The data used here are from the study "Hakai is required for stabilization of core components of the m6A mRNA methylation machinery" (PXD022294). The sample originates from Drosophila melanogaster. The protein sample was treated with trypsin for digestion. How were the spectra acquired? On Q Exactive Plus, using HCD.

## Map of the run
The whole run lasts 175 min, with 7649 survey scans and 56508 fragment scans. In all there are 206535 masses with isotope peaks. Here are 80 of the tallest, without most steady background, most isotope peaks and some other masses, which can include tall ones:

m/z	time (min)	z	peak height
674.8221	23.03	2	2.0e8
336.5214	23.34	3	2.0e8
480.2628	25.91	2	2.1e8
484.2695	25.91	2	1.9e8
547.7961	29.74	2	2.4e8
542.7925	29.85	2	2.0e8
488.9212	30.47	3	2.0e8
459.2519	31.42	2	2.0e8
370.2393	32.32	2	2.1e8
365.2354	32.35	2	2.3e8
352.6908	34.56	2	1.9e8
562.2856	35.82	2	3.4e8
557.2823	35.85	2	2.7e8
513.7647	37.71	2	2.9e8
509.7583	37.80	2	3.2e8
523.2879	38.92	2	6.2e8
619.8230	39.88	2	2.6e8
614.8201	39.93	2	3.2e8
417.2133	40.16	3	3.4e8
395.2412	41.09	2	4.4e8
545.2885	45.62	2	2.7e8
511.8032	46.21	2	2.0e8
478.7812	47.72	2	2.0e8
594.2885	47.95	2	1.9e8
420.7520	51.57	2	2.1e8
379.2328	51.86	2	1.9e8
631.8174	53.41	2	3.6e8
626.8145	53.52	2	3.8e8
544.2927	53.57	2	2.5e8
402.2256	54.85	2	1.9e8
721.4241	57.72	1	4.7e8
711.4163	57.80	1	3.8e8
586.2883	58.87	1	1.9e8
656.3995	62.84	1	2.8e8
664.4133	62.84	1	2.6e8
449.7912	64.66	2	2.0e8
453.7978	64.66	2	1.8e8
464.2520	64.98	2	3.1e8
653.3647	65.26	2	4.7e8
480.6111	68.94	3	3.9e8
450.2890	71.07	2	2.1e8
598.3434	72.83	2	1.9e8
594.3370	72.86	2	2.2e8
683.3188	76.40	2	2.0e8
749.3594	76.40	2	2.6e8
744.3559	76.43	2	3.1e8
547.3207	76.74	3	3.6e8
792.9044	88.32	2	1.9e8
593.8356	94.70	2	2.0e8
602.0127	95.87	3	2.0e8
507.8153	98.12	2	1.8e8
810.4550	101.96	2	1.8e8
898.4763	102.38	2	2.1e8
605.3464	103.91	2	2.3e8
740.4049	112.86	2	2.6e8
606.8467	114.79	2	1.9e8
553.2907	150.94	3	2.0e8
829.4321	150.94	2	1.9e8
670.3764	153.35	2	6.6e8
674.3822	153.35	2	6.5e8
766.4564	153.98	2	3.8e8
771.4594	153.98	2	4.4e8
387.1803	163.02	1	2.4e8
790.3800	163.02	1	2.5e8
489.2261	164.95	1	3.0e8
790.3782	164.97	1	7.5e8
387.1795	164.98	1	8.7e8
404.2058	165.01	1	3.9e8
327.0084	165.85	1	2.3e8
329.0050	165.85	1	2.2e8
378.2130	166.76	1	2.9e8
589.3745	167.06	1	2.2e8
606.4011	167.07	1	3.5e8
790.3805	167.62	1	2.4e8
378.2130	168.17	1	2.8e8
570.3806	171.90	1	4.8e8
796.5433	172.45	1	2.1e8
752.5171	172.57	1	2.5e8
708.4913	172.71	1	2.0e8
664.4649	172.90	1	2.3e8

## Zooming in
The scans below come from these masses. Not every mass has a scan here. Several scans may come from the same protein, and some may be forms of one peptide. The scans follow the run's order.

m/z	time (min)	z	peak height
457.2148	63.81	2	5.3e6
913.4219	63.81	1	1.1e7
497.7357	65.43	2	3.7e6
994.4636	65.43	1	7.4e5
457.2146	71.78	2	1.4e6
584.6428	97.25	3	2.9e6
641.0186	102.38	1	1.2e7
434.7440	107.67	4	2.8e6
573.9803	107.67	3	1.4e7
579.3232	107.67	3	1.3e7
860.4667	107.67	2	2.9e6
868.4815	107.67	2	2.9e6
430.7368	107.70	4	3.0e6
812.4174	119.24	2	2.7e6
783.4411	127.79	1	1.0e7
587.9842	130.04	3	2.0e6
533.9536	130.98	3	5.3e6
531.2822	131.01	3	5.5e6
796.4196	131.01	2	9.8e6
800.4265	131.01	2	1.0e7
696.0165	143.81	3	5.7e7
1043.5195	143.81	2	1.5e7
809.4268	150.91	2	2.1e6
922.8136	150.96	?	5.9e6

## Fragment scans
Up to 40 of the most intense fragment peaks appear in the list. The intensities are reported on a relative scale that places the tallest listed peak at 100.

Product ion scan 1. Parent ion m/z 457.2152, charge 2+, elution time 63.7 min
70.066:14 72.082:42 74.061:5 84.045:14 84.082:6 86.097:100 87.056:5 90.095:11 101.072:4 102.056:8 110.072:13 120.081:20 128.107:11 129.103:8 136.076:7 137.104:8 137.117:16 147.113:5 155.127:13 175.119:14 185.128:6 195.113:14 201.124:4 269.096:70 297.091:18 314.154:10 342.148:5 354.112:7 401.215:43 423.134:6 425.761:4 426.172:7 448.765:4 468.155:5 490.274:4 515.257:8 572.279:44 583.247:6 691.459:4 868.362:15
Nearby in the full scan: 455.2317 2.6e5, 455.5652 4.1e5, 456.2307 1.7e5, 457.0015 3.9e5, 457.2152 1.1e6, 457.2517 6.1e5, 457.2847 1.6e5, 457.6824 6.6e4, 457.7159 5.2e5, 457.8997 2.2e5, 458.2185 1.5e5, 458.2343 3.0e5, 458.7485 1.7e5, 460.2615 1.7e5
Top candidate: C[Nethylmaleimide]LGNPER
Assignment confidence: probable, 95%
Other contenders: none found
Protein: V-type proton ATPase catalytic subunit A isoform 2 (Vha68-2, Q27331) (or a close relative)
Annotated peaks: immonium L/I at 86.097, y5 at 572.279, y3 at 401.215, immonium P at 70.066, immonium E-H2O at 84.045, y1 at 175.119, a2 at 314.154, y4 at 515.257, immonium E at 102.056, immonium N at 87.056, b2 at 342.148

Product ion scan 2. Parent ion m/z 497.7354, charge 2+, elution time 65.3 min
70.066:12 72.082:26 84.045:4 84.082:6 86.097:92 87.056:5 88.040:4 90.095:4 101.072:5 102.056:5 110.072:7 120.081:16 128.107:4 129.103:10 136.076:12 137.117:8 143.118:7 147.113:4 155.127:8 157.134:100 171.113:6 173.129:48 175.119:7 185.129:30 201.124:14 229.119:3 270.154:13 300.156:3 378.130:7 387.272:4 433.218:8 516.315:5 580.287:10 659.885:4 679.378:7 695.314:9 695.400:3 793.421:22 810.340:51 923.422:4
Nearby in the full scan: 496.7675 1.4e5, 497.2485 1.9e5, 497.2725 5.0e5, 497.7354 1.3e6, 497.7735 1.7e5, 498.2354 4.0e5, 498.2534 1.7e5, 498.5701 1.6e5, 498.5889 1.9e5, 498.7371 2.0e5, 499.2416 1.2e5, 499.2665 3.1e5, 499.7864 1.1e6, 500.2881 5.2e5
Top candidate: ALDDFYDK[Label:13C(6)15N(2)]
Assignment confidence: secure, 99%
Other contenders: none found
Protein: V-type proton ATPase catalytic subunit A isoform 2 (Vha68-2, Q27331)
Annotated peaks: a2 at 157.134, immonium L/I at 86.097, y6 at 810.340, b2 at 185.129, immonium F at 120.081, int. LD-CO at 201.124, y2 at 270.154, immonium Y at 136.076, y4 at 580.287, y5 at 695.314, y1 at 155.127, y1-H2O at 137.117, y3 at 433.218, int. DDF at 378.130, y7 at 923.422, immonium D at 88.040, b3 at 300.156, int. LD at 229.119

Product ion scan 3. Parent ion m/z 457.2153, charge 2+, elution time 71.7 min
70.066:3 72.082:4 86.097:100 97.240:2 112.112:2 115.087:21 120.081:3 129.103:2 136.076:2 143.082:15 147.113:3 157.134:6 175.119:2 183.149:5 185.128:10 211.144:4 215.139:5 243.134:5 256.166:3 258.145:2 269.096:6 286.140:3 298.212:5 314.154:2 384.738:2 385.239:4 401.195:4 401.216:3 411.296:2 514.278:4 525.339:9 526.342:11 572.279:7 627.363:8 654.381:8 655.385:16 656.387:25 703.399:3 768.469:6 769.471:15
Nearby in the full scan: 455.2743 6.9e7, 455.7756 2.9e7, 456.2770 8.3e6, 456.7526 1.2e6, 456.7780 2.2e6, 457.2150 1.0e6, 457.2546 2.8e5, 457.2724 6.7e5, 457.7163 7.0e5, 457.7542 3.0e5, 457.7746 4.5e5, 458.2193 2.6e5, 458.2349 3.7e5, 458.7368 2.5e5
The same precursor as scan 1, but 8 min later. Recurring here: scan 1's y1, y3 and y5.
Top candidate: C[Nethylmaleimide]LGNPER
Assignment confidence: probable, 85%
Other contenders: none found
Protein: V-type proton ATPase catalytic subunit A isoform 2 (Vha68-2, Q27331) (or a close relative)
Annotated peaks: immonium L/I at 86.097, y5 at 572.279, y3 at 401.216, immonium P at 70.066, y1 at 175.119, a2 at 314.154

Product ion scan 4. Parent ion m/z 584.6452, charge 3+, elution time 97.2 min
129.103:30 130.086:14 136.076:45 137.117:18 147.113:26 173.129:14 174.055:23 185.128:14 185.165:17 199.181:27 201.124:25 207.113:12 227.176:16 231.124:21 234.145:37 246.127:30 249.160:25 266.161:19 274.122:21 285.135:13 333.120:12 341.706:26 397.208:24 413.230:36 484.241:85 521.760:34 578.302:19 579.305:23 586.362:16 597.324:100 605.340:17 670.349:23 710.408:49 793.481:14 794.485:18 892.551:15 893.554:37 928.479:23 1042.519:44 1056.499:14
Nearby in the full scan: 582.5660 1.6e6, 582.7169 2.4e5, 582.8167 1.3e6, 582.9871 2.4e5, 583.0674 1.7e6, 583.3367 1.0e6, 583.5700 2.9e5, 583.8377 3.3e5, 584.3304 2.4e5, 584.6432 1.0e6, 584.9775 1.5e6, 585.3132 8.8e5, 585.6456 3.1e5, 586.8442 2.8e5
Top candidate: KHFPSINW[Dioxidation]LISYSK
Assignment confidence: favoured, 75%
Other contenders: none found
Protein: V-type proton ATPase catalytic subunit A isoform 2 (Vha68-2, Q27331) (or a close relative), if the peptide is right
Annotated peaks: y4 at 484.241, immonium Y at 136.076, b8 at 1042.519, y2 at 234.145, b3 at 413.230, b8^2 at 521.760, y1-H2O at 129.103, int. LI-CO at 199.181, y1 at 147.113, int. SI at 201.124, y3 at 397.208, y11^2 at 670.349, y7 at 928.479, b5-H2O at 579.305, b2 at 266.161, b9^2 at 578.302, int. LI at 227.176, int. SI-CO at 173.129, y1-NH3 at 130.086, int. HF at 285.135, int. NW[Dioxidation] at 333.120

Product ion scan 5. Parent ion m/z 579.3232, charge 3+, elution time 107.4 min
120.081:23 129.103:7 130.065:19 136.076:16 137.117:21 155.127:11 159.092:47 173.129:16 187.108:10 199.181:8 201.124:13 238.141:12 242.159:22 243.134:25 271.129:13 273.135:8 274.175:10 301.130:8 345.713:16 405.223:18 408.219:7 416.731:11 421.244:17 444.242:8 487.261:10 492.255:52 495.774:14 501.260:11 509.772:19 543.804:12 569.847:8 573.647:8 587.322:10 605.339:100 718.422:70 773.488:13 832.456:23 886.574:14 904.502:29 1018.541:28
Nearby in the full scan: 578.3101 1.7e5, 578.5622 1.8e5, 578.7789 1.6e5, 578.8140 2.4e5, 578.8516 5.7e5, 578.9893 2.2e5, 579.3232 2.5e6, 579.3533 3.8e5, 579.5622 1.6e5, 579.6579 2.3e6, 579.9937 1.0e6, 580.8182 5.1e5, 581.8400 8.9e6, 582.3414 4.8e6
Top candidate: K[Label:13C(6)15N(2)]HFPSINWLISYSK[Label:13C(6)15N(2)]
Assignment confidence: secure, 98%
Other contenders: none found
Protein: V-type proton ATPase catalytic subunit A isoform 2 (Vha68-2, Q27331) (or a close relative)
Annotated peaks: y4 at 492.255, immonium W at 159.092, y7 at 904.502, b8 at 1018.541, immonium F at 120.081, b7 at 832.456, y2 at 242.159, y1-H2O at 137.117, b8^2 at 509.772, y3 at 405.223, b3 at 421.244, int. SI-CO at 173.129, immonium Y at 136.076, int. SI at 201.124, b8-NH3^2 at 501.260, y1 at 155.127, b7^2 at 416.731, b5-H2O at 587.322, b2 at 274.175, int. NW-CO at 273.135, int. NW at 301.130, p-NH3^3 at 573.647, y7-NH3^2 at 444.242, b7-NH3^2 at 408.219

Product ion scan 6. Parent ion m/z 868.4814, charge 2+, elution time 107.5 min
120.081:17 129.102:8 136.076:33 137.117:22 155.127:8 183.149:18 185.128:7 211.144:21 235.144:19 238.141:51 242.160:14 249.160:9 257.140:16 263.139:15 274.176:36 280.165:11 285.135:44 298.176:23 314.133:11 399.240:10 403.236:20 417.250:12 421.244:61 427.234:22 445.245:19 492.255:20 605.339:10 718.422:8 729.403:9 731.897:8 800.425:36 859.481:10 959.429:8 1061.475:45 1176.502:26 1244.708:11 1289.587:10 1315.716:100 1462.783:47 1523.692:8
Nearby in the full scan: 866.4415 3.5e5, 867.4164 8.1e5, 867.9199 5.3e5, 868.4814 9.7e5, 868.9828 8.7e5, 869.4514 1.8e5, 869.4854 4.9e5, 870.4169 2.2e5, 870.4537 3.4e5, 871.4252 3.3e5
Same neutral mass as scan 5, at another charge and at about the same time. Recurring here: scan 5's b2, b3, y1, y2 and y4.
Top candidate: K[Label:13C(6)15N(2)]HFPSINWLISYSK[Label:13C(6)15N(2)]
Assignment confidence: secure, 99%
Other contenders: none found
Protein: V-type proton ATPase catalytic subunit A isoform 2 (Vha68-2, Q27331) (or a close relative)
Annotated peaks: y11 at 1315.716, b3 at 421.244, y12 at 1462.783, int. HF at 285.135, y13^2 at 800.425, b2 at 274.176, immonium Y at 136.076, int. PSI at 298.176, y1-H2O at 137.117, y4 at 492.255, b3-H2O at 403.236, int. FPSI at 445.245, immonium F at 120.081, int. HF-CO at 257.140, y2 at 242.160, int. PSI-H2O at 280.165, b10 at 1244.708, p-H2O^2 at 859.481, y12^2 at 731.897, y1 at 155.127

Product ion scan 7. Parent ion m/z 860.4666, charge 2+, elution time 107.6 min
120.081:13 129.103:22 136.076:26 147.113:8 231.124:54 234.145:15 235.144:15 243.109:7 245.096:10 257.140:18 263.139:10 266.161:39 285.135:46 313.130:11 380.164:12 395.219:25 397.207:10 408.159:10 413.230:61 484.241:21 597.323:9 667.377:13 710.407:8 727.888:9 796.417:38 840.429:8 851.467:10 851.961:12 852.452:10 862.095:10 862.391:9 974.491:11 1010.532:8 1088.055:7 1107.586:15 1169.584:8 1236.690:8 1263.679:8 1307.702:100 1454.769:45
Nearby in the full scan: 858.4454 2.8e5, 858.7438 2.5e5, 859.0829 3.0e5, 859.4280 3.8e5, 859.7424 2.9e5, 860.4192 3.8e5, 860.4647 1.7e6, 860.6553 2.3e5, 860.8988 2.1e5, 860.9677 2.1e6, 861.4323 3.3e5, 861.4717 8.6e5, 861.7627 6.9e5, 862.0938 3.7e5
Top candidate: KHFPSINWLISYSK
Assignment confidence: secure, 99%
Other contenders: none found
Protein: V-type proton ATPase catalytic subunit A isoform 2 (Vha68-2, Q27331) (or a close relative)
Annotated peaks: y11 at 1307.702, b3 at 413.230, int. HF at 285.135, y12 at 1454.769, b2 at 266.161, y13^2 at 796.417, immonium Y at 136.076, b3-H2O at 395.219, y1-H2O at 129.103, y4 at 484.241, int. HF-CO at 257.140, y2 at 234.145, immonium F at 120.081, p-H2O^2 at 851.467, y3 at 397.207, y12^2 at 727.888, y1 at 147.113, b10 at 1236.690

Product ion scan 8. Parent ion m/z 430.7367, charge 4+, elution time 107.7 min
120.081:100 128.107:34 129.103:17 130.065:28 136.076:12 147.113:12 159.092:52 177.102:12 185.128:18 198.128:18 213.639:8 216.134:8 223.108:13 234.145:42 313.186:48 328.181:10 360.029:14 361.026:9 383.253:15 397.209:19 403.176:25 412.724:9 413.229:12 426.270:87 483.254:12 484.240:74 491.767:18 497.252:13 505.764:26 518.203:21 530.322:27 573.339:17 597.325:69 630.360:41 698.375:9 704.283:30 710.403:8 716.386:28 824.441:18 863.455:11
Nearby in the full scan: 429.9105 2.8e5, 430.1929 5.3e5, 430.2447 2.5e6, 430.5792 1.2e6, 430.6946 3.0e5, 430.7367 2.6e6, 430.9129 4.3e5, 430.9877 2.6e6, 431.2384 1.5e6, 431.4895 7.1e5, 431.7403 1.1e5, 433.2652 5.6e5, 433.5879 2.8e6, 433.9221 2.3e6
Same neutral mass as scan 7, at another charge and at about the same time. The peaks in common include that scan's b3, y1, y2, y3 and y4.
Top candidate: KHFPSINWLISYSK
Assignment confidence: secure, 99%
Other contenders: none found
Protein: V-type proton ATPase catalytic subunit A isoform 2 (Vha68-2, Q27331) (or a close relative)
Annotated peaks: immonium F at 120.081, y4 at 484.240, immonium W at 159.092, y2 at 234.145, b8^2 at 505.764, y3 at 397.209, b7 at 824.441, y1-H2O at 129.103, b8-NH3^2 at 497.252, b3 at 413.229, immonium Y at 136.076, y1 at 147.113, b7^2 at 412.724, y2-H2O at 216.134, b6 at 710.403

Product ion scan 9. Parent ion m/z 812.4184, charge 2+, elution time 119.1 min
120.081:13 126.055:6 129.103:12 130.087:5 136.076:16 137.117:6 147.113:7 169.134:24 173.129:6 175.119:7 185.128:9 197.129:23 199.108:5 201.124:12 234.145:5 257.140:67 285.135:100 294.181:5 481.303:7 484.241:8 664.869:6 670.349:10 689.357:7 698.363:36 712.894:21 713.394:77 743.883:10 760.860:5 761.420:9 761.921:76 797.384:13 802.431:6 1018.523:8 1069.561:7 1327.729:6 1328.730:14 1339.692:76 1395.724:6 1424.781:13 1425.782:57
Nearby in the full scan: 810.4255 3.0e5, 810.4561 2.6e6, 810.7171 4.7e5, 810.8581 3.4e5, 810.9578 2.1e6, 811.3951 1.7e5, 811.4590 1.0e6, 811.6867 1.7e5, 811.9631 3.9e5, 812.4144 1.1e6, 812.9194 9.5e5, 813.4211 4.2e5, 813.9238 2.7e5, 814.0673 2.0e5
Top candidate: HFPSINW[Dioxidation]LISYSK
Assignment confidence: outside chance, 35%
Other contenders: none found
Protein: V-type proton ATPase catalytic subunit A isoform 2 (Vha68-2, Q27331) (or a close relative), if the peptide is right
Annotated peaks: b2 at 285.135, y11 at 1339.692, a2 at 257.140, immonium Y at 136.076, immonium F at 120.081, y1-H2O at 129.103, y11^2 at 670.349, y12^2 at 743.883, y4 at 484.241, y1 at 147.113, y2 at 234.145, y1-NH3 at 130.087

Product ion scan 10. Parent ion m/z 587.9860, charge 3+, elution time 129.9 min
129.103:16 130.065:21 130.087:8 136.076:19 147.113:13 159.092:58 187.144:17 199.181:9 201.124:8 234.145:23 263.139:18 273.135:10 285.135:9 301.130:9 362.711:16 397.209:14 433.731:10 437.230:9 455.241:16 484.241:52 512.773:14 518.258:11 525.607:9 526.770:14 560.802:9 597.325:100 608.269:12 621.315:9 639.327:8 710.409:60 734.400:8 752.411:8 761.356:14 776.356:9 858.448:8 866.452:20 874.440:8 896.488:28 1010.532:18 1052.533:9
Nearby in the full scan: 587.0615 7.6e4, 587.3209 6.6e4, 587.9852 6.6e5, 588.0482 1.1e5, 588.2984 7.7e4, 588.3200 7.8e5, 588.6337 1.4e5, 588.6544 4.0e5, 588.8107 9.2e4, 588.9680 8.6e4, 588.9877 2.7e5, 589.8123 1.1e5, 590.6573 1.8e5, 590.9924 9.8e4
Against scan 7, this peptide measures about 42.02 Da heavier. Recurring here: scan 7's y1, y2, y3 and y4. Shifted by that mass: scan 7's b3 to 455.241.
Top candidate: [Acetyl]-KHFPSINWLISYSK
Assignment confidence: probable, 85%
Other contenders: none found
Protein: V-type proton ATPase catalytic subunit A isoform 2 (Vha68-2, Q27331) (or a close relative)
Annotated peaks: y5 at 597.325, y6 at 710.409, immonium W at 159.092, y4 at 484.241, y7 at 896.488, y2 at 234.145, b7 at 866.452, immonium Y at 136.076, y8 at 1010.532, y1-H2O at 129.103, b3 at 455.241, y3 at 397.209, b8^2 at 526.770, y1 at 147.113, b8-NH3^2 at 518.258, b7^2 at 433.731, int. NW-CO at 273.135, b8 at 1052.533, int. NW at 301.130, b5-H2O at 621.315, int. HF at 285.135, b3-H2O at 437.230, b6 at 752.411, b5 at 639.327, int. SI at 201.124, y1-NH3 at 130.087, b6-H2O at 734.400

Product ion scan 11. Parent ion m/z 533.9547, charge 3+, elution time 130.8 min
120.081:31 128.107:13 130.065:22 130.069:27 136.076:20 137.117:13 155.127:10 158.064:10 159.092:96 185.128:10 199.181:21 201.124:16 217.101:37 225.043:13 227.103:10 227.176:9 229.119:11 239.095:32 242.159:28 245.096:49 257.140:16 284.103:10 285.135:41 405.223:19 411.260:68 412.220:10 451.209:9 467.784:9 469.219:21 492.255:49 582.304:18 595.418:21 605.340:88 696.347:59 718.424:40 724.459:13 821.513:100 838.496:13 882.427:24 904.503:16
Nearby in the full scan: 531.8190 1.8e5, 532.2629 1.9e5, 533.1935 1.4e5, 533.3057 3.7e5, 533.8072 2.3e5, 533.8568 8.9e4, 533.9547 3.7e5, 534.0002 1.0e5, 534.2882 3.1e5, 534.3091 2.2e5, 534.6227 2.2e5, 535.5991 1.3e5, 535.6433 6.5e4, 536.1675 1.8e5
Compared with scan 5, the neutral mass is about 136.11 Da lighter. Recurring here: scan 5's y1, y2, y3, y4 and y7. Moved by the same mass: that scan's b3 to 285.135 (b2 here), b7 to 696.347 (b6 here), b8 to 882.427 (b7 here).
Top candidate: HFPSINWLISYSK[Label:13C(6)15N(2)]
Assignment confidence: secure, 99%
Other contenders: none found
Protein: V-type proton ATPase catalytic subunit A isoform 2 (Vha68-2, Q27331) (or a close relative)
Annotated peaks: immonium W at 159.092, y5 at 605.340, b6 at 696.347, y4 at 492.255, b2 at 285.135, y6 at 718.424, immonium F at 120.081, y2 at 242.159, b7 at 882.427, int. LI-CO at 199.181, b4 at 469.219, immonium Y at 136.076, y3 at 405.223, b5 at 582.304, a2 at 257.140, y7 at 904.503, int. SI at 201.124, y1-H2O at 137.117, y1 at 155.127, int. PSIN at 412.220, b4-H2O at 451.209, int. LI at 227.176

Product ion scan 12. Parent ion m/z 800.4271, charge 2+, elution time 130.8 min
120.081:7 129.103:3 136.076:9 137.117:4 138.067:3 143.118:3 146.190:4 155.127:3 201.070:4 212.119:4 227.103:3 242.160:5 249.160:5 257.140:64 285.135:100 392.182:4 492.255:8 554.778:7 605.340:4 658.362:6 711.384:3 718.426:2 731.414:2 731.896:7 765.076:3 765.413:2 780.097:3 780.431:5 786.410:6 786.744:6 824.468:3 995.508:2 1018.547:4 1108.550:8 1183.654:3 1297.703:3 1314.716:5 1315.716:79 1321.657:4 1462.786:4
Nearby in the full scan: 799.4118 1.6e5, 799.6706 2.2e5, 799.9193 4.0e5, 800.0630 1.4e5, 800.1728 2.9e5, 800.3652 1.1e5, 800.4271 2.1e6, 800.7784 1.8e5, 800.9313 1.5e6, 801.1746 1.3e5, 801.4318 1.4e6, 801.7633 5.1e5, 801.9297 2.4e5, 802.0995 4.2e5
Same neutral mass as scan 11, in a different charge state and at about the same time. The peaks in common include that scan's b2, y1, y2, y4, y5 and y6.
Top candidate: HFPSINWLISYSK[Label:13C(6)15N(2)]
Assignment confidence: secure, 99%
Other contenders: none found
Protein: V-type proton ATPase catalytic subunit A isoform 2 (Vha68-2, Q27331) (or a close relative)
Annotated peaks: b2 at 285.135, y11 at 1315.716, a2 at 257.140, immonium Y at 136.076, y4 at 492.255, immonium F at 120.081, y12^2 at 731.896, y11^2 at 658.362, y2 at 242.160, y12 at 1462.786, y5 at 605.340, y1-H2O at 137.117, y8 at 1018.547, int. PSINWL at 711.384, y11-H2O at 1297.703, y1 at 155.127, b8 at 995.508, y6 at 718.426

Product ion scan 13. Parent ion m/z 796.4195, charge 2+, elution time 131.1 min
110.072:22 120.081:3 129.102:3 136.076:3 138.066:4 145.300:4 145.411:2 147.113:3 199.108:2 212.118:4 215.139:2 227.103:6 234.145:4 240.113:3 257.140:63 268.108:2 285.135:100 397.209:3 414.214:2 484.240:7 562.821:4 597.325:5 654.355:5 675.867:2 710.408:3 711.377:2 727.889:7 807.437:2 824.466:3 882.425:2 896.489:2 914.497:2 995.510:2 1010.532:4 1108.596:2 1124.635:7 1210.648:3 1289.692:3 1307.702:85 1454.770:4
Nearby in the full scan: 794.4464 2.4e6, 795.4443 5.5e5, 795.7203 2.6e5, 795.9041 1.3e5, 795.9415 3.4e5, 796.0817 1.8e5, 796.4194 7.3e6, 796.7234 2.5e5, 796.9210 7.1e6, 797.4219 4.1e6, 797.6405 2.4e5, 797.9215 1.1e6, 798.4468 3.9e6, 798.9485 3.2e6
Relative to scan 12, this peptide measures about 8.02 Da lighter. Recurring here: that scan's b2 and b8. Moved by the same mass: scan 12's y1 to 147.113, y2 to 234.145, y4 to 484.240, y5 to 597.325, y6 to 710.408.
Top candidate: HFPSINWLISYSK
Assignment confidence: secure, 99%
Other contenders: none found
Protein: V-type proton ATPase catalytic subunit A isoform 2 (Vha68-2, Q27331) (or a close relative)
Annotated peaks: b2 at 285.135, y11 at 1307.702, a2 at 257.140, immonium H at 110.072, y12^2 at 727.889, y4 at 484.240, y11^2 at 654.355, y5 at 597.325, y12 at 1454.770, y2 at 234.145, y8 at 1010.532, immonium F at 120.081, y6 at 710.408, immonium Y at 136.076, y10 at 1210.648, y1 at 147.113, y11-H2O at 1289.692, y3 at 397.209, y1-H2O at 129.102, b9 at 1108.596, y7 at 896.489, b8 at 995.510, b7 at 882.425, int. INW at 414.214

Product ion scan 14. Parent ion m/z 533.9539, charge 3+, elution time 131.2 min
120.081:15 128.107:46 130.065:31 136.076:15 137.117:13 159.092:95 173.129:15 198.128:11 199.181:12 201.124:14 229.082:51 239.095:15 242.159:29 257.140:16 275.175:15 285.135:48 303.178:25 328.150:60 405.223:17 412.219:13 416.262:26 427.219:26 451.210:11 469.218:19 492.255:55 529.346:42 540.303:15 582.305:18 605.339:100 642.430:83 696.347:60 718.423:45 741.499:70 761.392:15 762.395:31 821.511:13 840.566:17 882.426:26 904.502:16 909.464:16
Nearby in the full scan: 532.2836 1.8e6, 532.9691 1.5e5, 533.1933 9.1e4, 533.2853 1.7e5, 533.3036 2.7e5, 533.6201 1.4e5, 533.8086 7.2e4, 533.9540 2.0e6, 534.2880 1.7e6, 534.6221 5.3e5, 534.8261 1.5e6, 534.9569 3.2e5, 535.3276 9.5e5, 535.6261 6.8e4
Same neutral mass as scan 12, in a different charge state and at about the same time. The peaks in common include scan 12's b2, y2, y4, y5 and y6.
Top candidate: HFPSINWLISYSK[Label:13C(6)15N(2)]
Assignment confidence: secure, 99%
Other contenders: none found
Protein: V-type proton ATPase catalytic subunit A isoform 2 (Vha68-2, Q27331) (or a close relative)
Annotated peaks: y5 at 605.339, immonium W at 159.092, b6 at 696.347, y4 at 492.255, b2 at 285.135, y6 at 718.423, y2 at 242.159, b7 at 882.426, b4 at 469.218, b5 at 582.305, y3 at 405.223, y7 at 904.502, a2 at 257.140, immonium F at 120.081, int. SI-CO at 173.129, immonium Y at 136.076, int. SI at 201.124, int. PSIN at 412.219, y1-H2O at 137.117, b4-H2O at 451.210

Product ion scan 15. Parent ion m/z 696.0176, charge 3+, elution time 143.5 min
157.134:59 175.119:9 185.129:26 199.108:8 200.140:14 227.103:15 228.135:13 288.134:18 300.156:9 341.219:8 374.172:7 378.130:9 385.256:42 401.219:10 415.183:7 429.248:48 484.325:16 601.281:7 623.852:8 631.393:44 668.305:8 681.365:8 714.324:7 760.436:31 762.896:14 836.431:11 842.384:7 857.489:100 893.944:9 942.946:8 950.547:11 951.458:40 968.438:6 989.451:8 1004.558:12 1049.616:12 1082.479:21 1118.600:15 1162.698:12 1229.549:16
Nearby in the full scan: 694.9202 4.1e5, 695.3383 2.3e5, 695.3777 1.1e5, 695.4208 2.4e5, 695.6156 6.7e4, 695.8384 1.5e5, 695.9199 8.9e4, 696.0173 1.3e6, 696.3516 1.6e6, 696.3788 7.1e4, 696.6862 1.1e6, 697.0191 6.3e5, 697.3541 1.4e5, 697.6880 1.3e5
Top candidate: ALDDFYDKNFPEFVPLR
Assignment confidence: secure, 99%
Other contenders: none found
Protein: V-type proton ATPase catalytic subunit A isoform 2 (Vha68-2, Q27331)
Annotated peaks: y7 at 857.489, a2 at 157.134, y7^2 at 429.248, y5 at 631.393, y3 at 385.256, y15^2 at 951.458, y6 at 760.436, b2 at 185.129, b9 at 1082.479, y4 at 484.325, b10 at 1229.549, y9 at 1118.600, int. PE at 227.103, y12^2 at 762.896, y8 at 1004.558, y13^2 at 836.431, y1 at 175.119, b3 at 300.156, y14^2 at 893.944, int. DDF at 378.130, y10^2 at 623.852, y15-NH3^2 at 942.946, int. PE-CO at 199.108, y11^2 at 681.365, int. FPE at 374.172, b4 at 415.183, b14-H2O^2 at 842.384, b8 at 968.438

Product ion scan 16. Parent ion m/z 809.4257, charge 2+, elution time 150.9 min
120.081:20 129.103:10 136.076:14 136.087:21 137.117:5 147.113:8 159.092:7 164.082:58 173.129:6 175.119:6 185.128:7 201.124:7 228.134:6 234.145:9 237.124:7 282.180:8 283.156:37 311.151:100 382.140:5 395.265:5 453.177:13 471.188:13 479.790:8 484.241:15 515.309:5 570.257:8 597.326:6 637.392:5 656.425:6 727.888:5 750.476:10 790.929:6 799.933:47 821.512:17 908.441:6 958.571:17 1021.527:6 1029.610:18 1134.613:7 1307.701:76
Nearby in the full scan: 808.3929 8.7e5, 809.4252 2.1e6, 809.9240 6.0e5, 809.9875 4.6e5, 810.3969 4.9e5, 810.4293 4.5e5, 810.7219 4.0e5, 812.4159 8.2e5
Relative to scan 13, this peptide measures about 26.01 Da heavier. Recurring here: scan 13's y1, y2, y4, y5, y11 and y12^2. Shifted by that mass: scan 13's b2 to 311.151, b7 to 908.441, b8 to 1021.527, b9 to 1134.613.
Top candidate: [Delta:H(2)C(2)]-HFPSINWLISYSK
Assignment confidence: probable, 85%
Other contenders: none found
Protein: V-type proton ATPase catalytic subunit A isoform 2 (Vha68-2, Q27331) (or a close relative)
Annotated peaks: b2 at 311.151, y11 at 1307.701, b1 at 164.082, a2 at 283.156, a1 at 136.087, immonium F at 120.081, y4 at 484.241, immonium Y at 136.076, y1-H2O at 129.103, y2 at 234.145, y1 at 147.113, b9 at 1134.613, immonium W at 159.092, int. SI at 201.124, int. IN at 228.134, b8 at 1021.527, b7 at 908.441, int. SI-CO at 173.129, y5 at 597.326, y12^2 at 727.888

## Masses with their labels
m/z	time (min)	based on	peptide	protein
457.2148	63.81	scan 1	C[Nethylmaleimide]LGNPER	Vha68-2 (or a close relative)
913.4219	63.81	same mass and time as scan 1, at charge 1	C[Nethylmaleimide]LGNPER	Vha68-2 (or a close relative)
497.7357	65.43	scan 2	ALDDFYDK[Label:13C(6)15N(2)]	Vha68-2
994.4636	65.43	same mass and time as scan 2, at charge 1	ALDDFYDK[Label:13C(6)15N(2)]	Vha68-2
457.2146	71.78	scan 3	C[Nethylmaleimide]LGNPER	Vha68-2 (or a close relative)
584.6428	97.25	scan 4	KHFPSINW[Dioxidation]LISYSK (uncertain)	Vha68-2 (or a close relative), if the peptide is right
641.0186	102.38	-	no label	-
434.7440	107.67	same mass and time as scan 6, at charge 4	K[Label:13C(6)15N(2)]HFPSINWLISYSK[Label:13C(6)15N(2)]	Vha68-2 (or a close relative)
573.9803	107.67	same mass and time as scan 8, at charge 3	KHFPSINWLISYSK	Vha68-2 (or a close relative)
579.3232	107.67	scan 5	K[Label:13C(6)15N(2)]HFPSINWLISYSK[Label:13C(6)15N(2)]	Vha68-2 (or a close relative)
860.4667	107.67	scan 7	KHFPSINWLISYSK	Vha68-2 (or a close relative)
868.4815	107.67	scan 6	K[Label:13C(6)15N(2)]HFPSINWLISYSK[Label:13C(6)15N(2)]	Vha68-2 (or a close relative)
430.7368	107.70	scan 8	KHFPSINWLISYSK	Vha68-2 (or a close relative)
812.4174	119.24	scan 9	HFPSINW[Dioxidation]LISYSK (only a guess)	Vha68-2 (or a close relative), if the peptide is right
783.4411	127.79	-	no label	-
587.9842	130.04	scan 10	[Acetyl]-KHFPSINWLISYSK	Vha68-2 (or a close relative)
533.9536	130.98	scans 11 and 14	HFPSINWLISYSK[Label:13C(6)15N(2)]	Vha68-2 (or a close relative)
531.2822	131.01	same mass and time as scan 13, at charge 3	HFPSINWLISYSK	Vha68-2 (or a close relative)
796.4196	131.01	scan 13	HFPSINWLISYSK	Vha68-2 (or a close relative)
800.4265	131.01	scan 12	HFPSINWLISYSK[Label:13C(6)15N(2)]	Vha68-2 (or a close relative)
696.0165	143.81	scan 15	ALDDFYDKNFPEFVPLR	Vha68-2
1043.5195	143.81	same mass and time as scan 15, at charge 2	ALDDFYDKNFPEFVPLR	Vha68-2
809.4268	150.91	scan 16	[Delta:H(2)C(2)]-HFPSINWLISYSK	Vha68-2 (or a close relative)
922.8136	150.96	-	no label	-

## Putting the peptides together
- Scans 1, 2, 3, 5, 6, 7, 8, 10, 11, 12, 13, 14, 15 and 16: 5 peptides of V-type proton ATPase catalytic subunit A isoform 2 (Vha68-2, Q27331). These scans cover residues 391-397, 440-453 and 457-473 of its 614 residues. 3 of the peptides could also come from a close relative. Scans 4 and 9 may belong here too.